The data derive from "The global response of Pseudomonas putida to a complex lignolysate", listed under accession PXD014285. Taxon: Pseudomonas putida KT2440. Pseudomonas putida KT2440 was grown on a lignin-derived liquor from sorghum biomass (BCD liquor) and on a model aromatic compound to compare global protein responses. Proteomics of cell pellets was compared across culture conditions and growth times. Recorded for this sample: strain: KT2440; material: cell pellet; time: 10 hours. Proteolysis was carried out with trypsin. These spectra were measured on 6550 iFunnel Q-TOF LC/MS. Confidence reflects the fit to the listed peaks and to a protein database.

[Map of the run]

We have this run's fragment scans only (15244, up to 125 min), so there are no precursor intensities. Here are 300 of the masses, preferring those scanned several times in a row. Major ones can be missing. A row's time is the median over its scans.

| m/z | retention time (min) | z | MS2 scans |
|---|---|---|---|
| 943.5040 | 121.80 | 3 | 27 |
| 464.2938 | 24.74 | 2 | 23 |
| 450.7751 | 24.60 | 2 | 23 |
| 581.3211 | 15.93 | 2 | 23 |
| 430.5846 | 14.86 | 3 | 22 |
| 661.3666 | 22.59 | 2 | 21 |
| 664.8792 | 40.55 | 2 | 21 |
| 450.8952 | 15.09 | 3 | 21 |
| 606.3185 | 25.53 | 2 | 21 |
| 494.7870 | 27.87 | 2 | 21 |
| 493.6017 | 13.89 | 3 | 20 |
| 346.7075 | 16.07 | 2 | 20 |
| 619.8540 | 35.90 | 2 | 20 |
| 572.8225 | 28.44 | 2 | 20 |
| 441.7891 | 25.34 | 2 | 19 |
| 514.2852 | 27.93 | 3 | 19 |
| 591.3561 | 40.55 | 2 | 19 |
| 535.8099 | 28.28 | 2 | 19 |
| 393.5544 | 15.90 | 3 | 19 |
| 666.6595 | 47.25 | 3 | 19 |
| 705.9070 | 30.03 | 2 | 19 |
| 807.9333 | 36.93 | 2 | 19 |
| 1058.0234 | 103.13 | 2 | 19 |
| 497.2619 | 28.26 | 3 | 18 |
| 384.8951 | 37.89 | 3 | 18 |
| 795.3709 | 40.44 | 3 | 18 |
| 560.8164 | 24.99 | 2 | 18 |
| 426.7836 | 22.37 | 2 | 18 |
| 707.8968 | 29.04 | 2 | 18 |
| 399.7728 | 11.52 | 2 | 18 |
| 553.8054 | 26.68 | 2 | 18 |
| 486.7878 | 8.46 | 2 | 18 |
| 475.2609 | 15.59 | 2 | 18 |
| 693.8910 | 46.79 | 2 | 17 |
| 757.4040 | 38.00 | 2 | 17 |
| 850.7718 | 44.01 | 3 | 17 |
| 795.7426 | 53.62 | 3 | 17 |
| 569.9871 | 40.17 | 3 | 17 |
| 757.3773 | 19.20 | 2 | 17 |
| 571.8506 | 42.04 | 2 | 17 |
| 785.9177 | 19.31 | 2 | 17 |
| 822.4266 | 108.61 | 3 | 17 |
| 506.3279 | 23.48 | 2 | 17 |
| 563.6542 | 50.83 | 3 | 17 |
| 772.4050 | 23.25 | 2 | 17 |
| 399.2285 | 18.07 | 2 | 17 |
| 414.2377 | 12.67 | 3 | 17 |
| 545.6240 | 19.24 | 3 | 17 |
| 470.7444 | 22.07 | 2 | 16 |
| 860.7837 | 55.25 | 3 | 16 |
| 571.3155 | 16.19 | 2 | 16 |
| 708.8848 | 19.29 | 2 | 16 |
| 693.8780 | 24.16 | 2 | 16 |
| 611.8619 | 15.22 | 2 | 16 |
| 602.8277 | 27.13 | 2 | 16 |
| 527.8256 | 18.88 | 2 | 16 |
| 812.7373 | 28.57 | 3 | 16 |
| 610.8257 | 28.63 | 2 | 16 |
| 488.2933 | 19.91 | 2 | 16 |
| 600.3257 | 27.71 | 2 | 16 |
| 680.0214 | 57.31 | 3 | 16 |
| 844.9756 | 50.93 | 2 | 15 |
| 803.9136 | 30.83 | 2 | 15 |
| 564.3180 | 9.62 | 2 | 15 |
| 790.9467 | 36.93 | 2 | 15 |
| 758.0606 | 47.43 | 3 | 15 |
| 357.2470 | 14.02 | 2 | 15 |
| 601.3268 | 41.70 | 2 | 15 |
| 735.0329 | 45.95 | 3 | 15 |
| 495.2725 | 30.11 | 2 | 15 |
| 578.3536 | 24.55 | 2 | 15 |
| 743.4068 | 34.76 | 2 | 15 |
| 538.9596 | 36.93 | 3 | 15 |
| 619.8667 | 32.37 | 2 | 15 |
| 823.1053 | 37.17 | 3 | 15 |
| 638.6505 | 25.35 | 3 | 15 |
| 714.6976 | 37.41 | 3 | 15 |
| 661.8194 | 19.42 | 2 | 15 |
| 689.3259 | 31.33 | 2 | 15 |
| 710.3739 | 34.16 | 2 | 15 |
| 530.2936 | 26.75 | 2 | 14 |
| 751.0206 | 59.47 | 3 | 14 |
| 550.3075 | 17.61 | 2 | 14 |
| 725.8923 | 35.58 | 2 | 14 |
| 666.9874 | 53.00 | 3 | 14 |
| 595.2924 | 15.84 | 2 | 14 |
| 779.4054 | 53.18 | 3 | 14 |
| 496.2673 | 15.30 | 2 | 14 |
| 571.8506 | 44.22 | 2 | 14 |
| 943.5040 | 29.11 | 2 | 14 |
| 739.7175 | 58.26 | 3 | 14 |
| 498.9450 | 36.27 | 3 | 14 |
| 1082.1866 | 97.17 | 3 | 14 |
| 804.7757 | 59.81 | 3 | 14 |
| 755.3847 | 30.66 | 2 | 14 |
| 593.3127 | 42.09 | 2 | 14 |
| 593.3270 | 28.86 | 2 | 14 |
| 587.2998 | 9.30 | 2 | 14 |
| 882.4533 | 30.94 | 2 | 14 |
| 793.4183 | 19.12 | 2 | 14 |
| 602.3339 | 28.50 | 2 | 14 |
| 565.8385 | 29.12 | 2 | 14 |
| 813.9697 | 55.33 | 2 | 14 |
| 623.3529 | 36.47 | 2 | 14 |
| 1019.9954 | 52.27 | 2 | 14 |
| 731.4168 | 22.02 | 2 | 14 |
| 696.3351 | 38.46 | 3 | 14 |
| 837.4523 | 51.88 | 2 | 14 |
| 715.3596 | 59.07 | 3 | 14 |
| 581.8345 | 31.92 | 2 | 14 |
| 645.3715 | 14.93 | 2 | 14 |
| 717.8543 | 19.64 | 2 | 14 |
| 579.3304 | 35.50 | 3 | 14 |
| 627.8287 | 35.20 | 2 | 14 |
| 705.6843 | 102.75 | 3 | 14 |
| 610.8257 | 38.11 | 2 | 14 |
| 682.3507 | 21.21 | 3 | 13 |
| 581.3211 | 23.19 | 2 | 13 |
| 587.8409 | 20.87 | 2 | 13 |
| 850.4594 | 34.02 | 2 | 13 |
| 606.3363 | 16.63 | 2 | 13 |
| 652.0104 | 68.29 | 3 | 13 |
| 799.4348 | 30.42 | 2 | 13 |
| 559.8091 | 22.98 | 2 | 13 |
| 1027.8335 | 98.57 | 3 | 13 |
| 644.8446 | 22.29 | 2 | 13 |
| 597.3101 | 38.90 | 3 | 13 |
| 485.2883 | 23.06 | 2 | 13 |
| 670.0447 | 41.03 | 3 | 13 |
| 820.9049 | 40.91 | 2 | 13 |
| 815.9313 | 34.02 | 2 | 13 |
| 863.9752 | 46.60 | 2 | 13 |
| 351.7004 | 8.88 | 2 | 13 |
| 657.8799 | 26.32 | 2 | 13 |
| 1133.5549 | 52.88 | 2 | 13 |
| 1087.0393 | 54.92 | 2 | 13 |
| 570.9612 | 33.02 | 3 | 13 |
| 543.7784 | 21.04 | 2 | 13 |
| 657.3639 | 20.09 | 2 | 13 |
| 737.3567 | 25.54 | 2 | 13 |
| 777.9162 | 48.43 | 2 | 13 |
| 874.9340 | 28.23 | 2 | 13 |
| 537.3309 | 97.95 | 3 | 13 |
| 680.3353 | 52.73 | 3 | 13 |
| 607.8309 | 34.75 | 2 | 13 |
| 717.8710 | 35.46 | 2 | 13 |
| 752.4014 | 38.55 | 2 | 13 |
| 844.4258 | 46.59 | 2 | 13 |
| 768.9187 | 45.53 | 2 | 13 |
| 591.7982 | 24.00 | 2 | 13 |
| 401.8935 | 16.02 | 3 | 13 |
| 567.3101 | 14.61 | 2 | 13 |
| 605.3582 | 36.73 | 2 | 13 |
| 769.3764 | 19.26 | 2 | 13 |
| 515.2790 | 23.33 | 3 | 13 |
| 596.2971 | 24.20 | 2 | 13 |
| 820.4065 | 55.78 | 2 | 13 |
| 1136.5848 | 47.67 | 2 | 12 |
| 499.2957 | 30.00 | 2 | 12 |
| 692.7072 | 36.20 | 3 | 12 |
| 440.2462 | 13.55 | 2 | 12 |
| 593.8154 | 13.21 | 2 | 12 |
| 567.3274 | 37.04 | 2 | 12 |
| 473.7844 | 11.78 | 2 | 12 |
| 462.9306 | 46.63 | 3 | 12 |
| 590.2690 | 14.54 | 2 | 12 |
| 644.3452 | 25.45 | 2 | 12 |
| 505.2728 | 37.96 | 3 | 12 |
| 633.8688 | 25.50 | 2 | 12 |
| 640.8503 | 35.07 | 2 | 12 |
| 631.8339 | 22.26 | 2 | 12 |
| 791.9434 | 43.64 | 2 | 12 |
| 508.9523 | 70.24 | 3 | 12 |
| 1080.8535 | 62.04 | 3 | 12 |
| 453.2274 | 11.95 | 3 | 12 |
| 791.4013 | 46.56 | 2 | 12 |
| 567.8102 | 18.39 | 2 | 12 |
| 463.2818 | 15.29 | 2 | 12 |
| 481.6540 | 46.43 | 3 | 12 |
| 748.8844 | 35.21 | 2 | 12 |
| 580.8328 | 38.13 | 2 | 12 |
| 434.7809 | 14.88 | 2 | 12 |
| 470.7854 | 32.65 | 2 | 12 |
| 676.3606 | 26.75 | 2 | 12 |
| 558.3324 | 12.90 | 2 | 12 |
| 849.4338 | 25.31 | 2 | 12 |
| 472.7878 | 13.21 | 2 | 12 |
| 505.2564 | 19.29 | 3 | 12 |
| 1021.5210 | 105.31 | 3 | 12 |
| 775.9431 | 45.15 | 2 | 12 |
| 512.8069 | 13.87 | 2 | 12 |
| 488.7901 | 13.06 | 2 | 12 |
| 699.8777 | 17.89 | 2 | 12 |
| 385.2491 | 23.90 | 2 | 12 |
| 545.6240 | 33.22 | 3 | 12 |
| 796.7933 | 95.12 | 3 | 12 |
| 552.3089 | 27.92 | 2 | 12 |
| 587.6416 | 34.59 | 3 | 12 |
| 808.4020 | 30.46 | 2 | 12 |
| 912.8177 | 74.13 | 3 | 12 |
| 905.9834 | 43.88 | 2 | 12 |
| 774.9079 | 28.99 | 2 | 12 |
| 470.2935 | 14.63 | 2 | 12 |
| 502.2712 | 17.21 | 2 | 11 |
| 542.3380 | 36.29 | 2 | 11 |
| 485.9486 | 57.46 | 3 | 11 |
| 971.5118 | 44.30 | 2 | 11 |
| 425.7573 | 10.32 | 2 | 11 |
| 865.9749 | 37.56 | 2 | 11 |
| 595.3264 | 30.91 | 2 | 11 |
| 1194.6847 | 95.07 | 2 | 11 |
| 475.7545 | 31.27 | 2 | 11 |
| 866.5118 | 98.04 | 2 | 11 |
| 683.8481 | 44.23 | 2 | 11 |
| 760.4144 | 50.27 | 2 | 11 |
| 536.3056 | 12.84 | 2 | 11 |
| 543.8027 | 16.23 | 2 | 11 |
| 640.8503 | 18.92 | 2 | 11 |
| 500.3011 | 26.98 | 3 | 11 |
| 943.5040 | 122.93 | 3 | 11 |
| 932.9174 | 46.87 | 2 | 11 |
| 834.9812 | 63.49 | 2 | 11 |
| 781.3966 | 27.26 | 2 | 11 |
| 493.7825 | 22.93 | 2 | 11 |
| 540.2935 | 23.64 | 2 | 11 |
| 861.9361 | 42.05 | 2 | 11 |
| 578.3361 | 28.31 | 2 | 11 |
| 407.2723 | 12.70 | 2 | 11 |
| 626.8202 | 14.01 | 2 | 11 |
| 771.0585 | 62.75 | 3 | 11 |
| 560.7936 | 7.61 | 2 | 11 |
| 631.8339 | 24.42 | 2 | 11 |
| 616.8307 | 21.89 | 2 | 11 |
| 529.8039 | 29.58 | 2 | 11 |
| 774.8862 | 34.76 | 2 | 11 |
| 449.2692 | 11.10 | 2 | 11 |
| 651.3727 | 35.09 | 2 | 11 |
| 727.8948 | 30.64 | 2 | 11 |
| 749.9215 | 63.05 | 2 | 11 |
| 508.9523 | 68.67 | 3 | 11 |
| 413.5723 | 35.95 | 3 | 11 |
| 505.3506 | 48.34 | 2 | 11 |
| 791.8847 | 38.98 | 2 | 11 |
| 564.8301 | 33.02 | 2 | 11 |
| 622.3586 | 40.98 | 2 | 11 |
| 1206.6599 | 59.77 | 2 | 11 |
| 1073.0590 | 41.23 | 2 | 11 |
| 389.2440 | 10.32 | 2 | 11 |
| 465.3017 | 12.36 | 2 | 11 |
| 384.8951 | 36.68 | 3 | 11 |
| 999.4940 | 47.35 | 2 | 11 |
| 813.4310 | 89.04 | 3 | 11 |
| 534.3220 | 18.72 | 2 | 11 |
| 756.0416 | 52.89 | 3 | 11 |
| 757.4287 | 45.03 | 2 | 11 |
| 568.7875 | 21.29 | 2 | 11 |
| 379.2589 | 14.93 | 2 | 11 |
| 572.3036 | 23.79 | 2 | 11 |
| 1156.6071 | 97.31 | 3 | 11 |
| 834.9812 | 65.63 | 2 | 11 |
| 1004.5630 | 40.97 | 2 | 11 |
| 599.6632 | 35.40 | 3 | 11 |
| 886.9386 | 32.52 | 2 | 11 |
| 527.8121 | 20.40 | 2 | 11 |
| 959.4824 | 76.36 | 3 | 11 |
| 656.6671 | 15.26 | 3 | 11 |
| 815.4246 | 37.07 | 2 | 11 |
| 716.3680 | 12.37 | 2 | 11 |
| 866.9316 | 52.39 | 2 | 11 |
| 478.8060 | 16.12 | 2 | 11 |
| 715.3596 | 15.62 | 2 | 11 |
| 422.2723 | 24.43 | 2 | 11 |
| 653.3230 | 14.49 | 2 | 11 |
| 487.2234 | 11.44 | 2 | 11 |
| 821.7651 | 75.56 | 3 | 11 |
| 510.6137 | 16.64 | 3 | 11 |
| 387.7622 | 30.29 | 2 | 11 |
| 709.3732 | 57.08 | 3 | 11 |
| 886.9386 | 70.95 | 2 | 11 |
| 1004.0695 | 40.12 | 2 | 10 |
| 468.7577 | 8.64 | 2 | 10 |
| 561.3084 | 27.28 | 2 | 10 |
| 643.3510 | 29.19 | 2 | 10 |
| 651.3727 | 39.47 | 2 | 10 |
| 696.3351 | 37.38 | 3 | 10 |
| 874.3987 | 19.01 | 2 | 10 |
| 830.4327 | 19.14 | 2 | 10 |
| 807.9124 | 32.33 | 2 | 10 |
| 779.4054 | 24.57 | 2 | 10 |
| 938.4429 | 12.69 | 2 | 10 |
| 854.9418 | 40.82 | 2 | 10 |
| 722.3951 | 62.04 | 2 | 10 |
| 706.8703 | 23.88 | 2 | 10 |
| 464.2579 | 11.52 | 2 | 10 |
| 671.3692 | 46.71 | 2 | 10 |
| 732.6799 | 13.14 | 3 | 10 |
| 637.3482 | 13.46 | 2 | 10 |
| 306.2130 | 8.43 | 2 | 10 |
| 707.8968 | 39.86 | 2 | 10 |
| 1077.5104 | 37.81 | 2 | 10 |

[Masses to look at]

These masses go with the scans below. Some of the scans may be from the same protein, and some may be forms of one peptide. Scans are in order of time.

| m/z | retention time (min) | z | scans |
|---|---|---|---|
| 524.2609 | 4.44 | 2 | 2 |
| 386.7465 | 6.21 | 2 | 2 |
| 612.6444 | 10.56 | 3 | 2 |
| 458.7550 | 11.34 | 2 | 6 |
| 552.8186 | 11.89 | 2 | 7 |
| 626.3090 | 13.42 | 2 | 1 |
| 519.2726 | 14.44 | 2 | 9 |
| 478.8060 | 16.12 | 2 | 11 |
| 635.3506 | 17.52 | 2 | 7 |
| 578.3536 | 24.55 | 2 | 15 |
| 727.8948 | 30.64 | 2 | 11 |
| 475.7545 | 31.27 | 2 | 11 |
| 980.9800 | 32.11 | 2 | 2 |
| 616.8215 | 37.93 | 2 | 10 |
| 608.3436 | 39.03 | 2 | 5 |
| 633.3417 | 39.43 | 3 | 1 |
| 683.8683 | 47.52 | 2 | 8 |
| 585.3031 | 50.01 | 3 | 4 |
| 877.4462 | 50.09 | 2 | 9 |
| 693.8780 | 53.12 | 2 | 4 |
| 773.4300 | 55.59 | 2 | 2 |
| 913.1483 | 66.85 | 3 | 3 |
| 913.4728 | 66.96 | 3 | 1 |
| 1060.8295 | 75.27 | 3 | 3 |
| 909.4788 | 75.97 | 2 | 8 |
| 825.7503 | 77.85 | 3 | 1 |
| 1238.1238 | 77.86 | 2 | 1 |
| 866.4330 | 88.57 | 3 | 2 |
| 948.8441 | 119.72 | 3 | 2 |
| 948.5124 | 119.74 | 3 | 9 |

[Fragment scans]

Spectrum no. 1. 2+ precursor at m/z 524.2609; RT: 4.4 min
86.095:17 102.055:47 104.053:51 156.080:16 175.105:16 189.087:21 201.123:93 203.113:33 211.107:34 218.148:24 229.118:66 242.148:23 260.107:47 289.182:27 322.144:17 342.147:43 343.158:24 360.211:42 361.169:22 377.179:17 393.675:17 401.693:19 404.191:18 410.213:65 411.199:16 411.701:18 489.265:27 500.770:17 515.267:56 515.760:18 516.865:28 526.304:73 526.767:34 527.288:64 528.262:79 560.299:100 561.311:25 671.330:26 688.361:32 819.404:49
Candidate: DIMQAEAAAK - 60%; else EVMQAEAAAK - 20%
More than one sequence is compatible with the scan.
Fragment annotation for the first candidate: Imm-L/I (86.095); Imm-E (102.055); Imm-M (104.053); a(2) (201.123); b(2)-H2O (211.107); y(2) (218.148); b(2) (229.118); int. MQ (260.107); y(3) (289.182); b(3)-H2O (342.147); int. AEAA (343.158); y(8)-NH3++ (401.693); y(8)++ (410.213); y(5) (489.265); y(6) (560.299); y(7)-NH3 (671.330); y(7) (688.361); y(8) (819.404)

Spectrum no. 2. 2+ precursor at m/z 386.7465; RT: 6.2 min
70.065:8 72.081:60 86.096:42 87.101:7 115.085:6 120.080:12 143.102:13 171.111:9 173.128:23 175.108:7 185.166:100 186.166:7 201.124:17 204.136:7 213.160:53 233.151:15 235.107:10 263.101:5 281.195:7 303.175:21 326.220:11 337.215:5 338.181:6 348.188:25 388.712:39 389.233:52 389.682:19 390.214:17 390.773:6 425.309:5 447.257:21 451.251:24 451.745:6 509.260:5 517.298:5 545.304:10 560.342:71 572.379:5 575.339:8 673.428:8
Candidate: VLLVGSGK - 99%
Fragment annotation: Imm-V (72.081); Imm-L/I (86.096); a(2) (185.166); y(2) (204.136); b(2) (213.160); y(7)++ (337.215); y(4) (348.188); b(4) (425.309); y(5) (447.257); y(6) (560.342); y(7) (673.428)

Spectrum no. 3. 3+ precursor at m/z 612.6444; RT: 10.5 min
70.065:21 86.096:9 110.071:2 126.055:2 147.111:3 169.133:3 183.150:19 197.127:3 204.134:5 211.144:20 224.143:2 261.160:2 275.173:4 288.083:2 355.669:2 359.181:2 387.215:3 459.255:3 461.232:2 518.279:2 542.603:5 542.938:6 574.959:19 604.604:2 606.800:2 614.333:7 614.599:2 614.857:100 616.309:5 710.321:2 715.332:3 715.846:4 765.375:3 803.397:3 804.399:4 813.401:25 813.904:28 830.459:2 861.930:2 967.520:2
Candidate: LPPVMTGSHIDTQPTGGK - 90%
Fragment annotation: Imm-P (70.065); Imm-L/I (86.096); Imm-H (110.071); y(1) (147.111); a(2) (183.150); y(2) (204.134); b(2) (211.144); y(3) (261.160); y(5) (459.255); y(16)+++ (542.603); y(16)+++ isotope (542.938); b(12)-H2O++ (616.309); y(14)++ (715.332); y(8) (803.397); y(16)-H2O++ (804.399); y(16)++ (813.401); y(16)++ isotope (813.904); y(17)++ (861.930)

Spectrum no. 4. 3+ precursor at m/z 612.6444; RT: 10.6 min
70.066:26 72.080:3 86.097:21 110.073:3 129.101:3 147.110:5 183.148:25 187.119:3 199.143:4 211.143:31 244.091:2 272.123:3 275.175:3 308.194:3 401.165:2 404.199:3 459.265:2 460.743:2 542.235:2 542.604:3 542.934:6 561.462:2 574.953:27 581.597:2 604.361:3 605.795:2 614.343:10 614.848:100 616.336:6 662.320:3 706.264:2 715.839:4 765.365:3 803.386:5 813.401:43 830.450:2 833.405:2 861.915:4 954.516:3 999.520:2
Same precursor as scan 3 and at about the same time. The peaks in common include scan 3's b(2), y(1), y(5), y(8), y(16)++, y(16)+++ and y(17)++.
Candidate: LPPVMTGSHIDTQPTGGK - 90%
Fragment annotation: Imm-P (70.066); Imm-V (72.080); Imm-L/I (86.097); Imm-H (110.073); y(1)-H2O (129.101); y(1) (147.110); a(2) (183.148); b(2) (211.143); b(3) (308.194); y(5) (459.265); b(9)++ (460.743); y(16)+++ (542.604); y(16)+++ isotope (542.934); y(17)+++ (574.953); y(8) (803.386); y(16)++ (813.401); y(17)++ (861.915)

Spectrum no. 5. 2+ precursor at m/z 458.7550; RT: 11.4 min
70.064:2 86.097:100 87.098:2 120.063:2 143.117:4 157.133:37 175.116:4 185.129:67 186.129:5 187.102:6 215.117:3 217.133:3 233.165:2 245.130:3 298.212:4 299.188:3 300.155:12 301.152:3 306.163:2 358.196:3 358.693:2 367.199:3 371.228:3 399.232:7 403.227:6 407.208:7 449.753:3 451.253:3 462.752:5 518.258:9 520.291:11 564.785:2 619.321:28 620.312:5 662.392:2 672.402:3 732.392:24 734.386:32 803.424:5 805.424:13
Candidate: LALTDLDR - 99%
Fragment annotation: Imm-L/I (86.097); a(2) (157.133); y(1) (175.116); b(2) (185.129); b(3) (298.212); y(5)-H2O++ (301.152); y(3) (403.227); prec-H2O++ (449.753); y(4) (518.258); y(6) (732.392); y(7) (803.424)

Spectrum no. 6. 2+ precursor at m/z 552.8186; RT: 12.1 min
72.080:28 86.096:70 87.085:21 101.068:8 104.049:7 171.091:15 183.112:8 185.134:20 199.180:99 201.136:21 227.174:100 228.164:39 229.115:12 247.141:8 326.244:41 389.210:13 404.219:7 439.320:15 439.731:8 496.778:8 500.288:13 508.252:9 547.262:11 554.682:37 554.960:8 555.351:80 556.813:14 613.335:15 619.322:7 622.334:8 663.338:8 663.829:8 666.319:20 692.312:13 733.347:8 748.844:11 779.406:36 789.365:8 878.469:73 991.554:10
Candidate: LIVLNYQGGK - 99%
Fragment annotation: Imm-V (72.080); Imm-L/I (86.096); a(2) (199.180); b(2) (227.174); b(3) (326.244); y(4) (389.210); b(4) (439.320); y(6) (666.319); y(7) (779.406); y(8) (878.469); y(9) (991.554)

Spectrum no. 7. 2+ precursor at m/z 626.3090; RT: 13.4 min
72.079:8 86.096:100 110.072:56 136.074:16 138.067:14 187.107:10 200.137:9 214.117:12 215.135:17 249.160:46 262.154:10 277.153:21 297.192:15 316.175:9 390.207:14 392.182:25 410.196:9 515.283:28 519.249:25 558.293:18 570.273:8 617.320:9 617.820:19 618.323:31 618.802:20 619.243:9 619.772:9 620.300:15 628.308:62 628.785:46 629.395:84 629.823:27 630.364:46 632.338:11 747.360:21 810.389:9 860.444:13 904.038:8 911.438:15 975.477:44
Candidate: LYDLDIESGAR - 99%
Fragment annotation: Imm-L/I (86.096); Imm-Y (136.074); a(2) (249.160); b(2) (277.153); y(4) (390.207); b(3) (392.182); y(5) (519.249); prec-H2O++ (617.320); b(5) (620.300); y(6) (632.338); y(7) (747.360); y(8) (860.444); y(9) (975.477)

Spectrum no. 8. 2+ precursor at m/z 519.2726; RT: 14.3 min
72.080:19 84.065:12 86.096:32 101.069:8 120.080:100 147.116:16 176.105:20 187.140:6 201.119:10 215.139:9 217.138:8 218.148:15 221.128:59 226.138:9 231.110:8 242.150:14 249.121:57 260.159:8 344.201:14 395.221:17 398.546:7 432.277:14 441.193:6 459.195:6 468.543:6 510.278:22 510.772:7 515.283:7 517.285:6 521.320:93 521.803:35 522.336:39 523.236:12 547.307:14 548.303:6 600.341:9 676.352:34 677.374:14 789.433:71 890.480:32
Candidate: FTLEDTLAK - 99%
Fragment annotation: Imm-L/I (86.096); Imm-F (120.080); y(1) (147.116); int. TL (215.139); y(2) (218.148); a(2) (221.128); b(2)-H2O (231.110); b(2) (249.121); b(3)-H2O (344.201); y(7)++ (395.221); y(4) (432.277); prec-H2O++ (510.278); prec-NH3++ (510.772); y(5) (547.307); y(6) (676.352); y(7) (789.433); y(8) (890.480)

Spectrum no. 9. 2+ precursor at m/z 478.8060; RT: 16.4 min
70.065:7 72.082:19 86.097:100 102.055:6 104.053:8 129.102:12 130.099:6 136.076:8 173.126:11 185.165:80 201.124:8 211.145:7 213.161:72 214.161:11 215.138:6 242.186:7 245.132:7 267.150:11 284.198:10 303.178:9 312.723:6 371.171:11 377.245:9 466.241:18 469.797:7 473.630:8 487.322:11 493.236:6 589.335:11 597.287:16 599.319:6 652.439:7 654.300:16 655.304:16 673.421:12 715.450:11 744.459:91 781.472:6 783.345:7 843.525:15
Candidate: LVASVAGVLK - 90%
Fragment annotation: Imm-V (72.082); Imm-L/I (86.097); y(1)-H2O (129.102); a(2) (185.165); b(2) (213.161); y(2)-H2O (242.186); b(3) (284.198); prec-H2O++ (469.797); y(5) (487.322); y(7) (673.421); y(8) (744.459); y(9) (843.525)

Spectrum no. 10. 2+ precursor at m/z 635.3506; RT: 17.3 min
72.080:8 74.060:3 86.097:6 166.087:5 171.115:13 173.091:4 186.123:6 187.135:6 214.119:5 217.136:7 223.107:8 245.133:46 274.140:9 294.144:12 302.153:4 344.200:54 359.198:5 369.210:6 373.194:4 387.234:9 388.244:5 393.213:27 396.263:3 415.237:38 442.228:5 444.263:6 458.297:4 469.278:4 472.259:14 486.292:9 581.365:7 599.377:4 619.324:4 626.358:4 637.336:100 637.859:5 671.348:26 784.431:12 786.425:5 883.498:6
Candidate: TATLVLPVGENR - 45%; else TATLVIPVGENR - 45%
Mass alone cannot separate the I and L versions.
Fragment annotation for the first candidate: Imm-V (72.080); a(1) (74.060); Imm-L/I (86.097); b(2) (173.091); b(3) (274.140); b(4)-H2O (369.210); a(5) (458.297); b(5) (486.292); b(6)-H2O (581.365); b(6) (599.377); prec-H2O++ (626.358); y(6) (671.348); y(7) (784.431); y(8) (883.498)

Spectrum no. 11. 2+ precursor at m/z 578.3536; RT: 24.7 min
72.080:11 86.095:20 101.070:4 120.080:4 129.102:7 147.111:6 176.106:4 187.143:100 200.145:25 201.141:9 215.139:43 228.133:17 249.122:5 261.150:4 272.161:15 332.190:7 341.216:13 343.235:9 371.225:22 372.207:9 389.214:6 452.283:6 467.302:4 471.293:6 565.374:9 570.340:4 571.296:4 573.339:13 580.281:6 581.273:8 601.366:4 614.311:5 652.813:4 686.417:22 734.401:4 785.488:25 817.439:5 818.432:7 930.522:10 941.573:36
Candidate: TIGVVLGALGQK - 99%
Fragment annotation: Imm-V (72.080); Imm-L/I (86.095); Imm-Q (101.070); y(1)-H2O (129.102); y(1) (147.111); a(2) (187.143); b(2) (215.139); b(3) (272.161); y(3) (332.190); int. VLGA (341.216); a(4) (343.235); b(4) (371.225); b(5)-H2O (452.283); y(10)++ (471.293); b(6)-H2O (565.374); y(6) (573.339); y(7) (686.417); y(8) (785.488); y(10) (941.573)

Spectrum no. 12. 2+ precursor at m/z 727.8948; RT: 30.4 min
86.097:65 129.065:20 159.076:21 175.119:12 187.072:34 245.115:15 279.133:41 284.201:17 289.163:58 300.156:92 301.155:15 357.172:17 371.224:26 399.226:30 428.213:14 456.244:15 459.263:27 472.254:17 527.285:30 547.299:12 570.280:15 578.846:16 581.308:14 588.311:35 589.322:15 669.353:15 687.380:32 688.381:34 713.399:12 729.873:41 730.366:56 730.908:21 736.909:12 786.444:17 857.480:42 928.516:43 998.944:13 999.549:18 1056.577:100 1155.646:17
Candidate: DALVGAAAVVEAVNR - 99%
Fragment annotation: Imm-L/I (86.097); int. GA (129.065); a(2) (159.076); y(1) (175.119); b(2) (187.072); y(2) (289.163); b(3) (300.156); b(4) (399.226); b(5) (456.244); y(4) (459.263); b(6) (527.285); y(5) (588.311); b(8) (669.353); y(6) (687.380); y(7) (786.444); y(8) (857.480); y(9) (928.516); y(10) (999.549); y(11) (1056.577); y(12) (1155.646)

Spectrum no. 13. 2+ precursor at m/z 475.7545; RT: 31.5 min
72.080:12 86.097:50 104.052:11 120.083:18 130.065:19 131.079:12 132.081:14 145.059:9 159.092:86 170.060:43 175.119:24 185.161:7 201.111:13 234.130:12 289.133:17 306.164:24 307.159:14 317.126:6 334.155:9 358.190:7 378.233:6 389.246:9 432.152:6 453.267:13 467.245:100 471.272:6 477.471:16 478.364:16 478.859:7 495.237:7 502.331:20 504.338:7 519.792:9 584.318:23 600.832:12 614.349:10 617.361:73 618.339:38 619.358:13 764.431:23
Candidate: WFDLTLR - 99%
Fragment annotation: Imm-L/I (86.097); Imm-F (120.083); Imm-W (159.092); y(1) (175.119); a(2) (306.164); b(2) (334.155); y(3) (389.246); prec-NH3++ (467.245); y(4) (502.331); y(5) (617.361); y(6) (764.431)

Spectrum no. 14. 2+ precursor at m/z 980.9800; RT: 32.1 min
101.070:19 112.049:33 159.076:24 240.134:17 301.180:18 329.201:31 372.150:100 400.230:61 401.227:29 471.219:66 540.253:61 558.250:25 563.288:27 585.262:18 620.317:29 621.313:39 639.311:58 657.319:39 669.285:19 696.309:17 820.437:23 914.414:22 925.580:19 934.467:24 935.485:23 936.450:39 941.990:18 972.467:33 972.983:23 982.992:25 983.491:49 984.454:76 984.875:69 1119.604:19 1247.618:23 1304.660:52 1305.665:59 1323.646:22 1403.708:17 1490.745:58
Candidate: DAQGVSVGEALNSIGYAGPR - 99%
Fragment annotation: Imm-Q (101.070); a(2) (159.076); b(4) (372.150); y(4) (400.230); b(5) (471.219); b(6) (558.250); y(5) (563.288); y(6) (620.317); b(7)-H2O (639.311); b(7) (657.319); y(8) (820.437); b(10) (914.414); y(9) (934.467); prec-NH3++ (972.467); y(12) (1247.618); y(13) (1304.660); y(13) isotope (1305.665); b(14)-H2O (1323.646); y(14) (1403.708); y(15) (1490.745)

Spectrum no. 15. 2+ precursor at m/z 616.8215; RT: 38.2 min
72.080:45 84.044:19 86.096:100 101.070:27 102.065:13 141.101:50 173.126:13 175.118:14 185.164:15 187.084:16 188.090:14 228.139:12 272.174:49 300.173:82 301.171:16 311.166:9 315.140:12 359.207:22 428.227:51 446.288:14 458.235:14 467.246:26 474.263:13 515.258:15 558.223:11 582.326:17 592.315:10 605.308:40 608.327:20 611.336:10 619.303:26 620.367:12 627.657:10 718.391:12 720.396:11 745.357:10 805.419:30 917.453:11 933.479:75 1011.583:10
Candidate: LWQSLMDLAR - 99%
Fragment annotation: Imm-Q-NH3 (84.044); Imm-L/I (86.096); Imm-Q (101.070); y(1) (175.118); a(2) (272.174); b(2) (300.173); b(3) (428.227); y(8)-H2O++ (458.235); y(8)++ (467.246); y(4) (474.263); b(4) (515.258); y(5) (605.308); y(6) (718.391); y(7) (805.419); y(8) (933.479)

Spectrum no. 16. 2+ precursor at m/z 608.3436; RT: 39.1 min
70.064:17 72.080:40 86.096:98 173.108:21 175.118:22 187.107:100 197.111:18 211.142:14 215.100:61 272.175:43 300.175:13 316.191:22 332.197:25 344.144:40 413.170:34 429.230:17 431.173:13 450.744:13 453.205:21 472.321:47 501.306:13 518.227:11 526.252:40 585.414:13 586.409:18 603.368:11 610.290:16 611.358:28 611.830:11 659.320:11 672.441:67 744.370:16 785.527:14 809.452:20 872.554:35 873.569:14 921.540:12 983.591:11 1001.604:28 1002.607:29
Candidate: DVESLSLAILR - 99%
Fragment annotation: Imm-V (72.080); Imm-L/I (86.096); y(1) (175.118); a(2) (187.107); b(2) (215.100); b(3) (344.144); b(4)-H2O (413.170); int. VESL (429.230); b(4) (431.173); y(4) (472.321); y(9)++ (501.306); b(5)-H2O (526.252); y(5) (585.414); y(6) (672.441); b(7) (744.370); y(7) (785.527); y(8) (872.554); y(9)-H2O (983.591); y(9) (1001.604); y(9) isotope (1002.607)

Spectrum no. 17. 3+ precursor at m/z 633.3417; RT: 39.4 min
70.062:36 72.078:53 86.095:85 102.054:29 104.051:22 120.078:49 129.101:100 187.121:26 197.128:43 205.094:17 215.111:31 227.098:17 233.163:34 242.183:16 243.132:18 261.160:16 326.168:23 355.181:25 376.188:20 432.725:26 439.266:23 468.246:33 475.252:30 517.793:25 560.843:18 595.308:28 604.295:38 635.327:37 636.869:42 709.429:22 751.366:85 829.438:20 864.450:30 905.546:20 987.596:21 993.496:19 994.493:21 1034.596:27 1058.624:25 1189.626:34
Candidate: KLFETGSTAGVQPAHAKR - 60%
Fragment annotation: Imm-P (70.062); Imm-V (72.078); Imm-L/I (86.095); Imm-E (102.054); Imm-F (120.078); b(2) (242.183); b(8)++ (432.725); b(9)++ (468.246); y(10)++ (517.793); b(8) (864.450); y(10) (1034.596)

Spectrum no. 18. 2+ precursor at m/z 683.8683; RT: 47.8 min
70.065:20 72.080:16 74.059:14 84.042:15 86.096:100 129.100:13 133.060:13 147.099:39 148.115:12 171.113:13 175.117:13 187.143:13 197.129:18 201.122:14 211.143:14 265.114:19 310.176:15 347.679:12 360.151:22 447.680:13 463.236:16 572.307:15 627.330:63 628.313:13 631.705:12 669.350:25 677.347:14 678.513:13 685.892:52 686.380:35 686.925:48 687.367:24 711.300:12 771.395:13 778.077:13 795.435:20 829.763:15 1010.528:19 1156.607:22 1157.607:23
Candidate: IPFDVLFGPAYK - 90%
Fragment annotation: Imm-P (70.065); Imm-V (72.080); Imm-L/I (86.096); b(2) (211.143); y(2) (310.176); b(5) (572.307); y(11)++ (627.330); y(7) (795.435); y(10) (1156.607); y(10) isotope (1157.607)

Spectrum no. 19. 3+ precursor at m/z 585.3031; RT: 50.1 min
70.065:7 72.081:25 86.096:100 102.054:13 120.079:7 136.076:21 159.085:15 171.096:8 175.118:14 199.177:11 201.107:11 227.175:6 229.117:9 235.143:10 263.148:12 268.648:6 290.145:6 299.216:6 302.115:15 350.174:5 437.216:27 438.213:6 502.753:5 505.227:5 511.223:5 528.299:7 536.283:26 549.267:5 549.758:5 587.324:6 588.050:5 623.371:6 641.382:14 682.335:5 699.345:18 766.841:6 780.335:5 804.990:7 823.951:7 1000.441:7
Candidate: LLAETLLDGEYVFDR - 99%
Fragment annotation: Imm-V (72.081); Imm-L/I (86.096); Imm-E (102.054); Imm-F (120.079); Imm-Y (136.076); y(1) (175.118); a(2) (199.177); b(2) (227.175); int. LD (229.117); y(4)++ (268.648); y(2) (290.145); y(5)++ (350.174); y(3) (437.216); b(5) (528.299); y(4) (536.283); b(6)-H2O (623.371); b(6) (641.382); y(5) (699.345); y(8) (1000.441)

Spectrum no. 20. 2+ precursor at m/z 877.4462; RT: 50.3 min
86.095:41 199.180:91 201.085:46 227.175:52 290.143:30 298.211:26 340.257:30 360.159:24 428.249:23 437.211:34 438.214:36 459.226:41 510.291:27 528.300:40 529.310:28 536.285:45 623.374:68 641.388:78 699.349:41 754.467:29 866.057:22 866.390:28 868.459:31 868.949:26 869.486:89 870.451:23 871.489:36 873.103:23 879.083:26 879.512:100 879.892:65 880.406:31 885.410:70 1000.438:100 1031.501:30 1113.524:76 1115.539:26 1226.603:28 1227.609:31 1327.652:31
Same neutral mass as scan 19, at another charge and at about the same time. Recurring here: that scan's b(2), b(5), b(6), y(2), y(3), y(4), y(5) and y(8).
Candidate: LLAETLLDGEYVFDR - 99%
Fragment annotation: Imm-L/I (86.095); a(2) (199.180); int. AE (201.085); b(2) (227.175); y(2) (290.143); b(3) (298.211); y(3) (437.211); b(5)-H2O (510.291); b(5) (528.300); y(4) (536.285); b(6)-H2O (623.374); b(6) (641.388); y(5) (699.349); b(7) (754.467); prec-H2O++ (868.459); prec-NH3++ (868.949); b(8) (869.486); y(7) (885.410); y(8) (1000.438); y(9) (1113.524); y(10) (1226.603); y(10) isotope (1227.609); y(11) (1327.652)

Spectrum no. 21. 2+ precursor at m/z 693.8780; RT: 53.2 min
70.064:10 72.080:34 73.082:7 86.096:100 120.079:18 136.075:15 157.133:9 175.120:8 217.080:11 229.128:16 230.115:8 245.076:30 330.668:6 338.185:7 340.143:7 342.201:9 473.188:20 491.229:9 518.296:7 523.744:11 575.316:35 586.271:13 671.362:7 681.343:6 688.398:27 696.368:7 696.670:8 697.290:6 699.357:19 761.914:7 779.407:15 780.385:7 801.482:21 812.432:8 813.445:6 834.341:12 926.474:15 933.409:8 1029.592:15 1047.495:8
Candidate: DEIDLILGEITR - 90%
Fragment annotation: Imm-L/I (86.096); y(1) (175.120); a(2) (217.080); b(2) (245.076); int. IDL (342.201); b(4) (473.188); y(4) (518.296); y(5) (575.316); b(5) (586.271); a(6) (671.362); b(6)-H2O (681.343); y(6) (688.398); b(6) (699.357); y(7) (801.482); y(9) (1029.592)

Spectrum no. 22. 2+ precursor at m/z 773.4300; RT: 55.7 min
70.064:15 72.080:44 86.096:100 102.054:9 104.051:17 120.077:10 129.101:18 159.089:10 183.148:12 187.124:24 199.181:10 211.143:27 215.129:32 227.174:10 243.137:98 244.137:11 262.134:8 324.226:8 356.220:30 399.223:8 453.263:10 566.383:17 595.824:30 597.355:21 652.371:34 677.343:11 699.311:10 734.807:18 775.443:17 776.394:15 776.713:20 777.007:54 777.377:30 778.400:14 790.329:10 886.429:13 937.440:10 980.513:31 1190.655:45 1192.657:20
Candidate: LELPLPTYEMVLK - 90%
Fragment annotation: Imm-P (70.064); Imm-V (72.080); Imm-L/I (86.096); Imm-E (102.054); Imm-M (104.051); y(1)-H2O (129.101); int. LP-CO (183.148); int. LP (211.143); b(2) (243.137); int. LPL (324.226); b(3) (356.220); b(4) (453.263); y(10)++ (595.824); y(11)++ (652.371); y(8) (980.513); y(10) (1190.655)

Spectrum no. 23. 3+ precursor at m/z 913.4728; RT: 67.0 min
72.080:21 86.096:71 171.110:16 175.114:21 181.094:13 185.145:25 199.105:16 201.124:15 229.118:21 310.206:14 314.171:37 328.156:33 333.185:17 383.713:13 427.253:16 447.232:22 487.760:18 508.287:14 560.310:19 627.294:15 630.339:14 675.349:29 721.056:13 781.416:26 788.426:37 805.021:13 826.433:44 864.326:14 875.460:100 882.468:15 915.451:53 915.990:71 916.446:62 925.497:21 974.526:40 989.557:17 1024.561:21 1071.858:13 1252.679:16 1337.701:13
Candidate: VVDLPSGGSIVIDPTEALVSIDINSAR via the M+1 peak - 60%
Fragment annotation: Imm-V (72.080); Imm-L/I (86.096); int. SI (201.124); int. DL (229.118); b(3) (314.171); y(3) (333.185); b(4) (427.253); y(4) (447.232); y(9)++ (487.760); y(5) (560.310); y(6) (675.349); y(7) (788.426); y(8) (875.460); b(10) (925.497); y(9) (974.526); b(11) (1024.561); b(13) (1252.679)

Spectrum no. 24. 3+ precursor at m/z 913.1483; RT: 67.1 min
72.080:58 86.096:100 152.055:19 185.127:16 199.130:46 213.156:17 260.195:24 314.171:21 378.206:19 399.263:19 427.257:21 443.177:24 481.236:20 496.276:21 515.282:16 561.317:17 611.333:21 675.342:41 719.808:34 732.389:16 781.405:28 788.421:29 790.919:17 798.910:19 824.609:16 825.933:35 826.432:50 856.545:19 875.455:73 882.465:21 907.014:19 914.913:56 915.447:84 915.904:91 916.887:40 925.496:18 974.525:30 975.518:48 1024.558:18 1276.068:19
Candidate: VVDLPSGGSIVIDPTEALVSIDINSAR - 90%
Fragment annotation: Imm-V (72.080); Imm-L/I (86.096); b(3) (314.171); b(4) (427.257); int. DPTE (443.177); b(6) (611.333); y(6) (675.342); y(7) (788.421); y(8) (875.455); b(10) (925.496); y(9) (974.525); b(11) (1024.558)

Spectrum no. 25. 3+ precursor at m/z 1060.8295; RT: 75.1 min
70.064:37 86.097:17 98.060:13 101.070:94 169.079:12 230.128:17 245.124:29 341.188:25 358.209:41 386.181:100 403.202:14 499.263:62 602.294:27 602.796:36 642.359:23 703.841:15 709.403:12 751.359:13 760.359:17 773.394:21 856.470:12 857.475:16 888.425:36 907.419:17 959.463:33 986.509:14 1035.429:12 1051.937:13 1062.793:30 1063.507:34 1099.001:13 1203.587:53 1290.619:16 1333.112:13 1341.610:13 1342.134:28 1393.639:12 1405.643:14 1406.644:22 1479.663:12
Candidate: AWQLPLFEEYQEQLDSPFADMGNIGGPK - 90%
Fragment annotation: Imm-P (70.064); Imm-L/I (86.097); Imm-Q (101.070); a(2) (230.128); y(4) (358.209); b(3) (386.181); b(4) (499.263); y(12)++ (602.294); y(12)++ isotope (602.796); y(7) (642.359); b(6) (709.403); y(15)-NH3++ (751.359); y(8) (773.394); b(7) (856.470); y(9) (888.425); y(10) (959.463); y(12) (1203.587); y(13) (1290.619); y(24)-NH3++ (1333.112); y(24)++ (1341.610); y(14) (1405.643); y(14) isotope (1406.644)

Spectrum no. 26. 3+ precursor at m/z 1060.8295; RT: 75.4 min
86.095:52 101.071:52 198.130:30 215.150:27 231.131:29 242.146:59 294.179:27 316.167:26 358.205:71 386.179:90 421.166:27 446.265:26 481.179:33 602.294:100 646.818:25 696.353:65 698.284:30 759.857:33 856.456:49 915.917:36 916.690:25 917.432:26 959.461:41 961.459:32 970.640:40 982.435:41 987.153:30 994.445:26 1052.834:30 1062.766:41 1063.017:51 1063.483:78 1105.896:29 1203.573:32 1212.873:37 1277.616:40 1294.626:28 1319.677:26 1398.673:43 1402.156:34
Same precursor as scan 25 and at about the same time. Shared peaks include scan 25's b(3), b(7), y(4), y(10), y(12) and y(12)++.
Candidate: AWQLPLFEEYQEQLDSPFADMGNIGGPK - 90%
Fragment annotation: Imm-L/I (86.095); Imm-Q (101.071); y(4) (358.205); b(3) (386.179); int. EYQ (421.166); y(12)++ (602.294); y(15)++ (759.857); b(7) (856.456); y(10) (959.461); y(12) (1203.573); b(10) (1277.616)

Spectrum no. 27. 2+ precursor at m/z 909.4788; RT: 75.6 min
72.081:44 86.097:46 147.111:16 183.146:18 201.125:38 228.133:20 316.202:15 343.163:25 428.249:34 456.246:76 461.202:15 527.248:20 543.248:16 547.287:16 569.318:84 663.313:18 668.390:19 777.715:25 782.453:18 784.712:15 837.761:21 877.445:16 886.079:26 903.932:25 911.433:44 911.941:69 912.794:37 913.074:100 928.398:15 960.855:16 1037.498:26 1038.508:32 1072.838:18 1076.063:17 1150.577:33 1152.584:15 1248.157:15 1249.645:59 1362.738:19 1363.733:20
Candidate: DIGGLIVIDFIDMTPAK - 90%
Fragment annotation: Imm-V (72.081); Imm-L/I (86.097); y(1) (147.111); a(2) (201.125); int. IGG (228.133); b(4) (343.163); a(5) (428.249); b(5) (456.246); int. IDMT (461.202); y(5) (547.287); b(6) (569.318); b(7) (668.390); y(9) (1037.498); y(9) isotope (1038.508); y(10) (1150.577); y(11) (1249.645); y(12) (1362.738); y(12) isotope (1363.733)

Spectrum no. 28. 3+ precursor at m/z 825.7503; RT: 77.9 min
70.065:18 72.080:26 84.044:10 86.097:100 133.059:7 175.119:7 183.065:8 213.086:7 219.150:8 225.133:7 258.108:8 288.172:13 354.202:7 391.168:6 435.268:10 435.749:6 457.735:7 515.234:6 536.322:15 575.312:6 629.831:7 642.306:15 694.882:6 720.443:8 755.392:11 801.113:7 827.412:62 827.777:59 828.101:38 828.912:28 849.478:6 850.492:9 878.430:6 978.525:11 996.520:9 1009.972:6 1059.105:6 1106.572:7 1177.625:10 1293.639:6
Candidate: QDIGEVLIDSIDAQEEALTFIR - 90%
Fragment annotation: Imm-V (72.080); Imm-E-H2O (84.044); Imm-L/I (86.097); y(1) (175.119); y(3) (435.268); y(4) (536.322); b(6) (642.306); y(6) (720.443); b(7) (755.392); y(7) (849.478); y(8) (978.525); y(9) (1106.572); y(10) (1177.625)

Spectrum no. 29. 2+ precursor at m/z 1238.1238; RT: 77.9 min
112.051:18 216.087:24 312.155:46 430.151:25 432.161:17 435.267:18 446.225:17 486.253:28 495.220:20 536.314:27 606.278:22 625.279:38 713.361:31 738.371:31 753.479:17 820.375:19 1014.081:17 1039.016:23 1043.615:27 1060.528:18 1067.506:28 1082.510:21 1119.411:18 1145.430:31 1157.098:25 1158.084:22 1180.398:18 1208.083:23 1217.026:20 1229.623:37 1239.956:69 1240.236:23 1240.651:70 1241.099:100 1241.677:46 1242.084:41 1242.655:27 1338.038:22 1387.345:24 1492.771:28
Candidate: QDIGEVLIDSIDAQEEALTFIR - 60%
Fragment annotation: y(3) (435.267); y(4) (536.314); b(6)-NH3 (625.279); b(7)-NH3 (738.371); prec-NH3++ (1229.623); y(13) (1492.771)

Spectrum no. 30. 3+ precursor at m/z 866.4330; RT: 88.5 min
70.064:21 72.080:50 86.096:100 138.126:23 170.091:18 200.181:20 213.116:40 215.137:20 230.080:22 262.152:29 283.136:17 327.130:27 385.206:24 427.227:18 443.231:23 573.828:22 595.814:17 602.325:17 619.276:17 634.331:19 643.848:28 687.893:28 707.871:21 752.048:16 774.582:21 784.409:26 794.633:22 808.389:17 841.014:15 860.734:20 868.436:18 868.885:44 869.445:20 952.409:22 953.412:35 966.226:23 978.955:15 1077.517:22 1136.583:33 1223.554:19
Candidate: DNPPPGVSLEAILAGLTDAFNGADSR - 90%
Fragment annotation: Imm-P (70.064); Imm-V (72.080); Imm-L/I (86.096); b(2) (230.080); y(2) (262.152); b(3) (327.130); y(6) (619.276); y(9) (952.409); b(11) (1077.517); y(12) (1223.554)

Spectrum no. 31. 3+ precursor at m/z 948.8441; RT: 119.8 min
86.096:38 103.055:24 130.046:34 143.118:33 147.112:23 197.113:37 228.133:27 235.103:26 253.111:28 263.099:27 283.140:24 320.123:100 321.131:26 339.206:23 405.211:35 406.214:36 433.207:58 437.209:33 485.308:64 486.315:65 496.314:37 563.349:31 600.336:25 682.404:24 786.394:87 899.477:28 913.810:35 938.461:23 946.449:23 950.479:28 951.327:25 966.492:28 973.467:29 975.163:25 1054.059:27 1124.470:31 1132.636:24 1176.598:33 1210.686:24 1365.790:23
Candidate: DFGIPVVSIVSLTQVLEFLADDPQLK via the M+1 peak - 90%
Fragment annotation: Imm-L/I (86.096); y(1) (147.112); a(2) (235.103); b(2) (263.099); b(3) (320.123); a(4) (405.211); b(4) (433.207); y(4) (485.308); int. PVVSI (496.314); y(5) (600.336); y(7) (786.394); y(8) (899.477)

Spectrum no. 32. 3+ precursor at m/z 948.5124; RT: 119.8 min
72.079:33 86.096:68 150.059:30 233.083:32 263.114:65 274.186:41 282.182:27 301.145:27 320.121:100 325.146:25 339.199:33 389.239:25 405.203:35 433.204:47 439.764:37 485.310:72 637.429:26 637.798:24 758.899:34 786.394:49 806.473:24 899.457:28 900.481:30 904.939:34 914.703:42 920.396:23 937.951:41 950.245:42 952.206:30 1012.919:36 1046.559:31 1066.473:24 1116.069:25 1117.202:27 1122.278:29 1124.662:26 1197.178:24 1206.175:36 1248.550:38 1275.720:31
Candidate: DFGIPVVSIVSLTQVLEFLADDPQLK - 60%
Fragment annotation: Imm-V (72.079); Imm-L/I (86.096); b(3) (320.121); int. PQL (339.199); b(4) (433.204); y(4) (485.310); y(7) (786.394); y(16)-NH3++ (900.481); y(9) (1046.559); y(22)-H2O++ (1197.178); y(22)++ (1206.175)

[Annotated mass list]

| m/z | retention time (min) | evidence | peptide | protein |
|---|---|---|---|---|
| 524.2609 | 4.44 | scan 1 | DIMQAEAAAK (uncertain) | - |
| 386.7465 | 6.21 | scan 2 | VLLVGSGK | pepA |
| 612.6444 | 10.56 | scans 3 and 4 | LPPVMTGSHIDTQPTGGK | hyuC |
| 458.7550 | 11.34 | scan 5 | LALTDLDR | hyuC |
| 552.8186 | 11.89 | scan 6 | LIVLNYQGGK | pepA |
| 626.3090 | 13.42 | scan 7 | LYDLDIESGAR | rne |
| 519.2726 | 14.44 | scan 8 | FTLEDTLAK | hyuC |
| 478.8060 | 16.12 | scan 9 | LVASVAGVLK | pepA |
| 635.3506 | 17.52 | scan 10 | TATLVLPVGENR (I or L uncertain) | pepA |
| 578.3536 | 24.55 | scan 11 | TIGVVLGALGQK | hyuC |
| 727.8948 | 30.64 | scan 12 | DALVGAAAVVEAVNR | hyuC |
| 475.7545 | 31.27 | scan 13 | WFDLTLR | hyuC |
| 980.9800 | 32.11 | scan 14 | DAQGVSVGEALNSIGYAGPR | hyuC |
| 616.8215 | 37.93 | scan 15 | LWQSLMDLAR | hyuC |
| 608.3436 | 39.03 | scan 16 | DVESLSLAILR | rne |
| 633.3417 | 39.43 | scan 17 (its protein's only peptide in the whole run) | KLFETGSTAGVQPAHAKR (uncertain) | Killer protein (A0A177SS80), if the peptide is right (rests on one peptide) |
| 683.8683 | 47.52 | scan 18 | IPFDVLFGPAYK | pyrE |
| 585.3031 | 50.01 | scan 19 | LLAETLLDGEYVFDR | pepA |
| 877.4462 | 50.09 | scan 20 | LLAETLLDGEYVFDR | pepA |
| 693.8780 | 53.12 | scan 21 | DEIDLILGEITR | argH |
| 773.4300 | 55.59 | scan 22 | LELPLPTYEMVLK | glyQ |
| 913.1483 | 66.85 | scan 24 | VVDLPSGGSIVIDPTEALVSIDINSAR | rne |
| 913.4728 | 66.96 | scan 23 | VVDLPSGGSIVIDPTEALVSIDINSAR via the M+1 peak (uncertain) | rne, if the peptide is right |
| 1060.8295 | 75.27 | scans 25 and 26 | AWQLPLFEEYQEQLDSPFADMGNIGGPK | pepA |
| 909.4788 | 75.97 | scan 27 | DIGGLIVIDFIDMTPAK | rne |
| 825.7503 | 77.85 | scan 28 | QDIGEVLIDSIDAQEEALTFIR | rne |
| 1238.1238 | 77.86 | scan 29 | QDIGEVLIDSIDAQEEALTFIR (uncertain) | rne, if the peptide is right |
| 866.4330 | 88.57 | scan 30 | DNPPPGVSLEAILAGLTDAFNGADSR | fklB-I |
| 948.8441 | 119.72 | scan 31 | DFGIPVVSIVSLTQVLEFLADDPQLK via the M+1 peak | pyrE |
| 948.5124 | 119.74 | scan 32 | DFGIPVVSIVSLTQVLEFLADDPQLK (uncertain) | pyrE, if the peptide is right |

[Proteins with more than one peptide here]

- Scans 2, 6, 9, 10, 19, 20, 25 and 26: 6 peptides of Probable cytosol aminopeptidase (pepA, Q88P73). These scans cover residues 15-26, 73-80, 92-101, 129-143, 247-256 and 414-441 of its 497 residues.
- Scans 3, 4, 5, 8, 11, 12, 13, 14 and 15: 8 peptides of N-carbamoyl-beta-alanine amidohydrolase/allantoine amidohydrolase 2 (hyuC, Q88FQ3). These scans cover residues 20-29, 41-48, 84-101, 156-164, 166-185, 212-230 and 246-260 of its 427 residues.
- Scans 7, 16, 24, 27 and 28: 5 peptides of Ribonuclease E (rne, Q88LM4). These scans cover residues 24-34, 222-243, 279-305, 335-351 and 412-422 of its 1091 residues. Scans 23 and 29 may belong here too.
- Scans 18 and 31: 2 peptides of Orotate phosphoribosyltransferase (pyrE, Q88C92). These scans cover residues 62-73 and 173-198 of its 213 residues. Scan 32 may belong here too.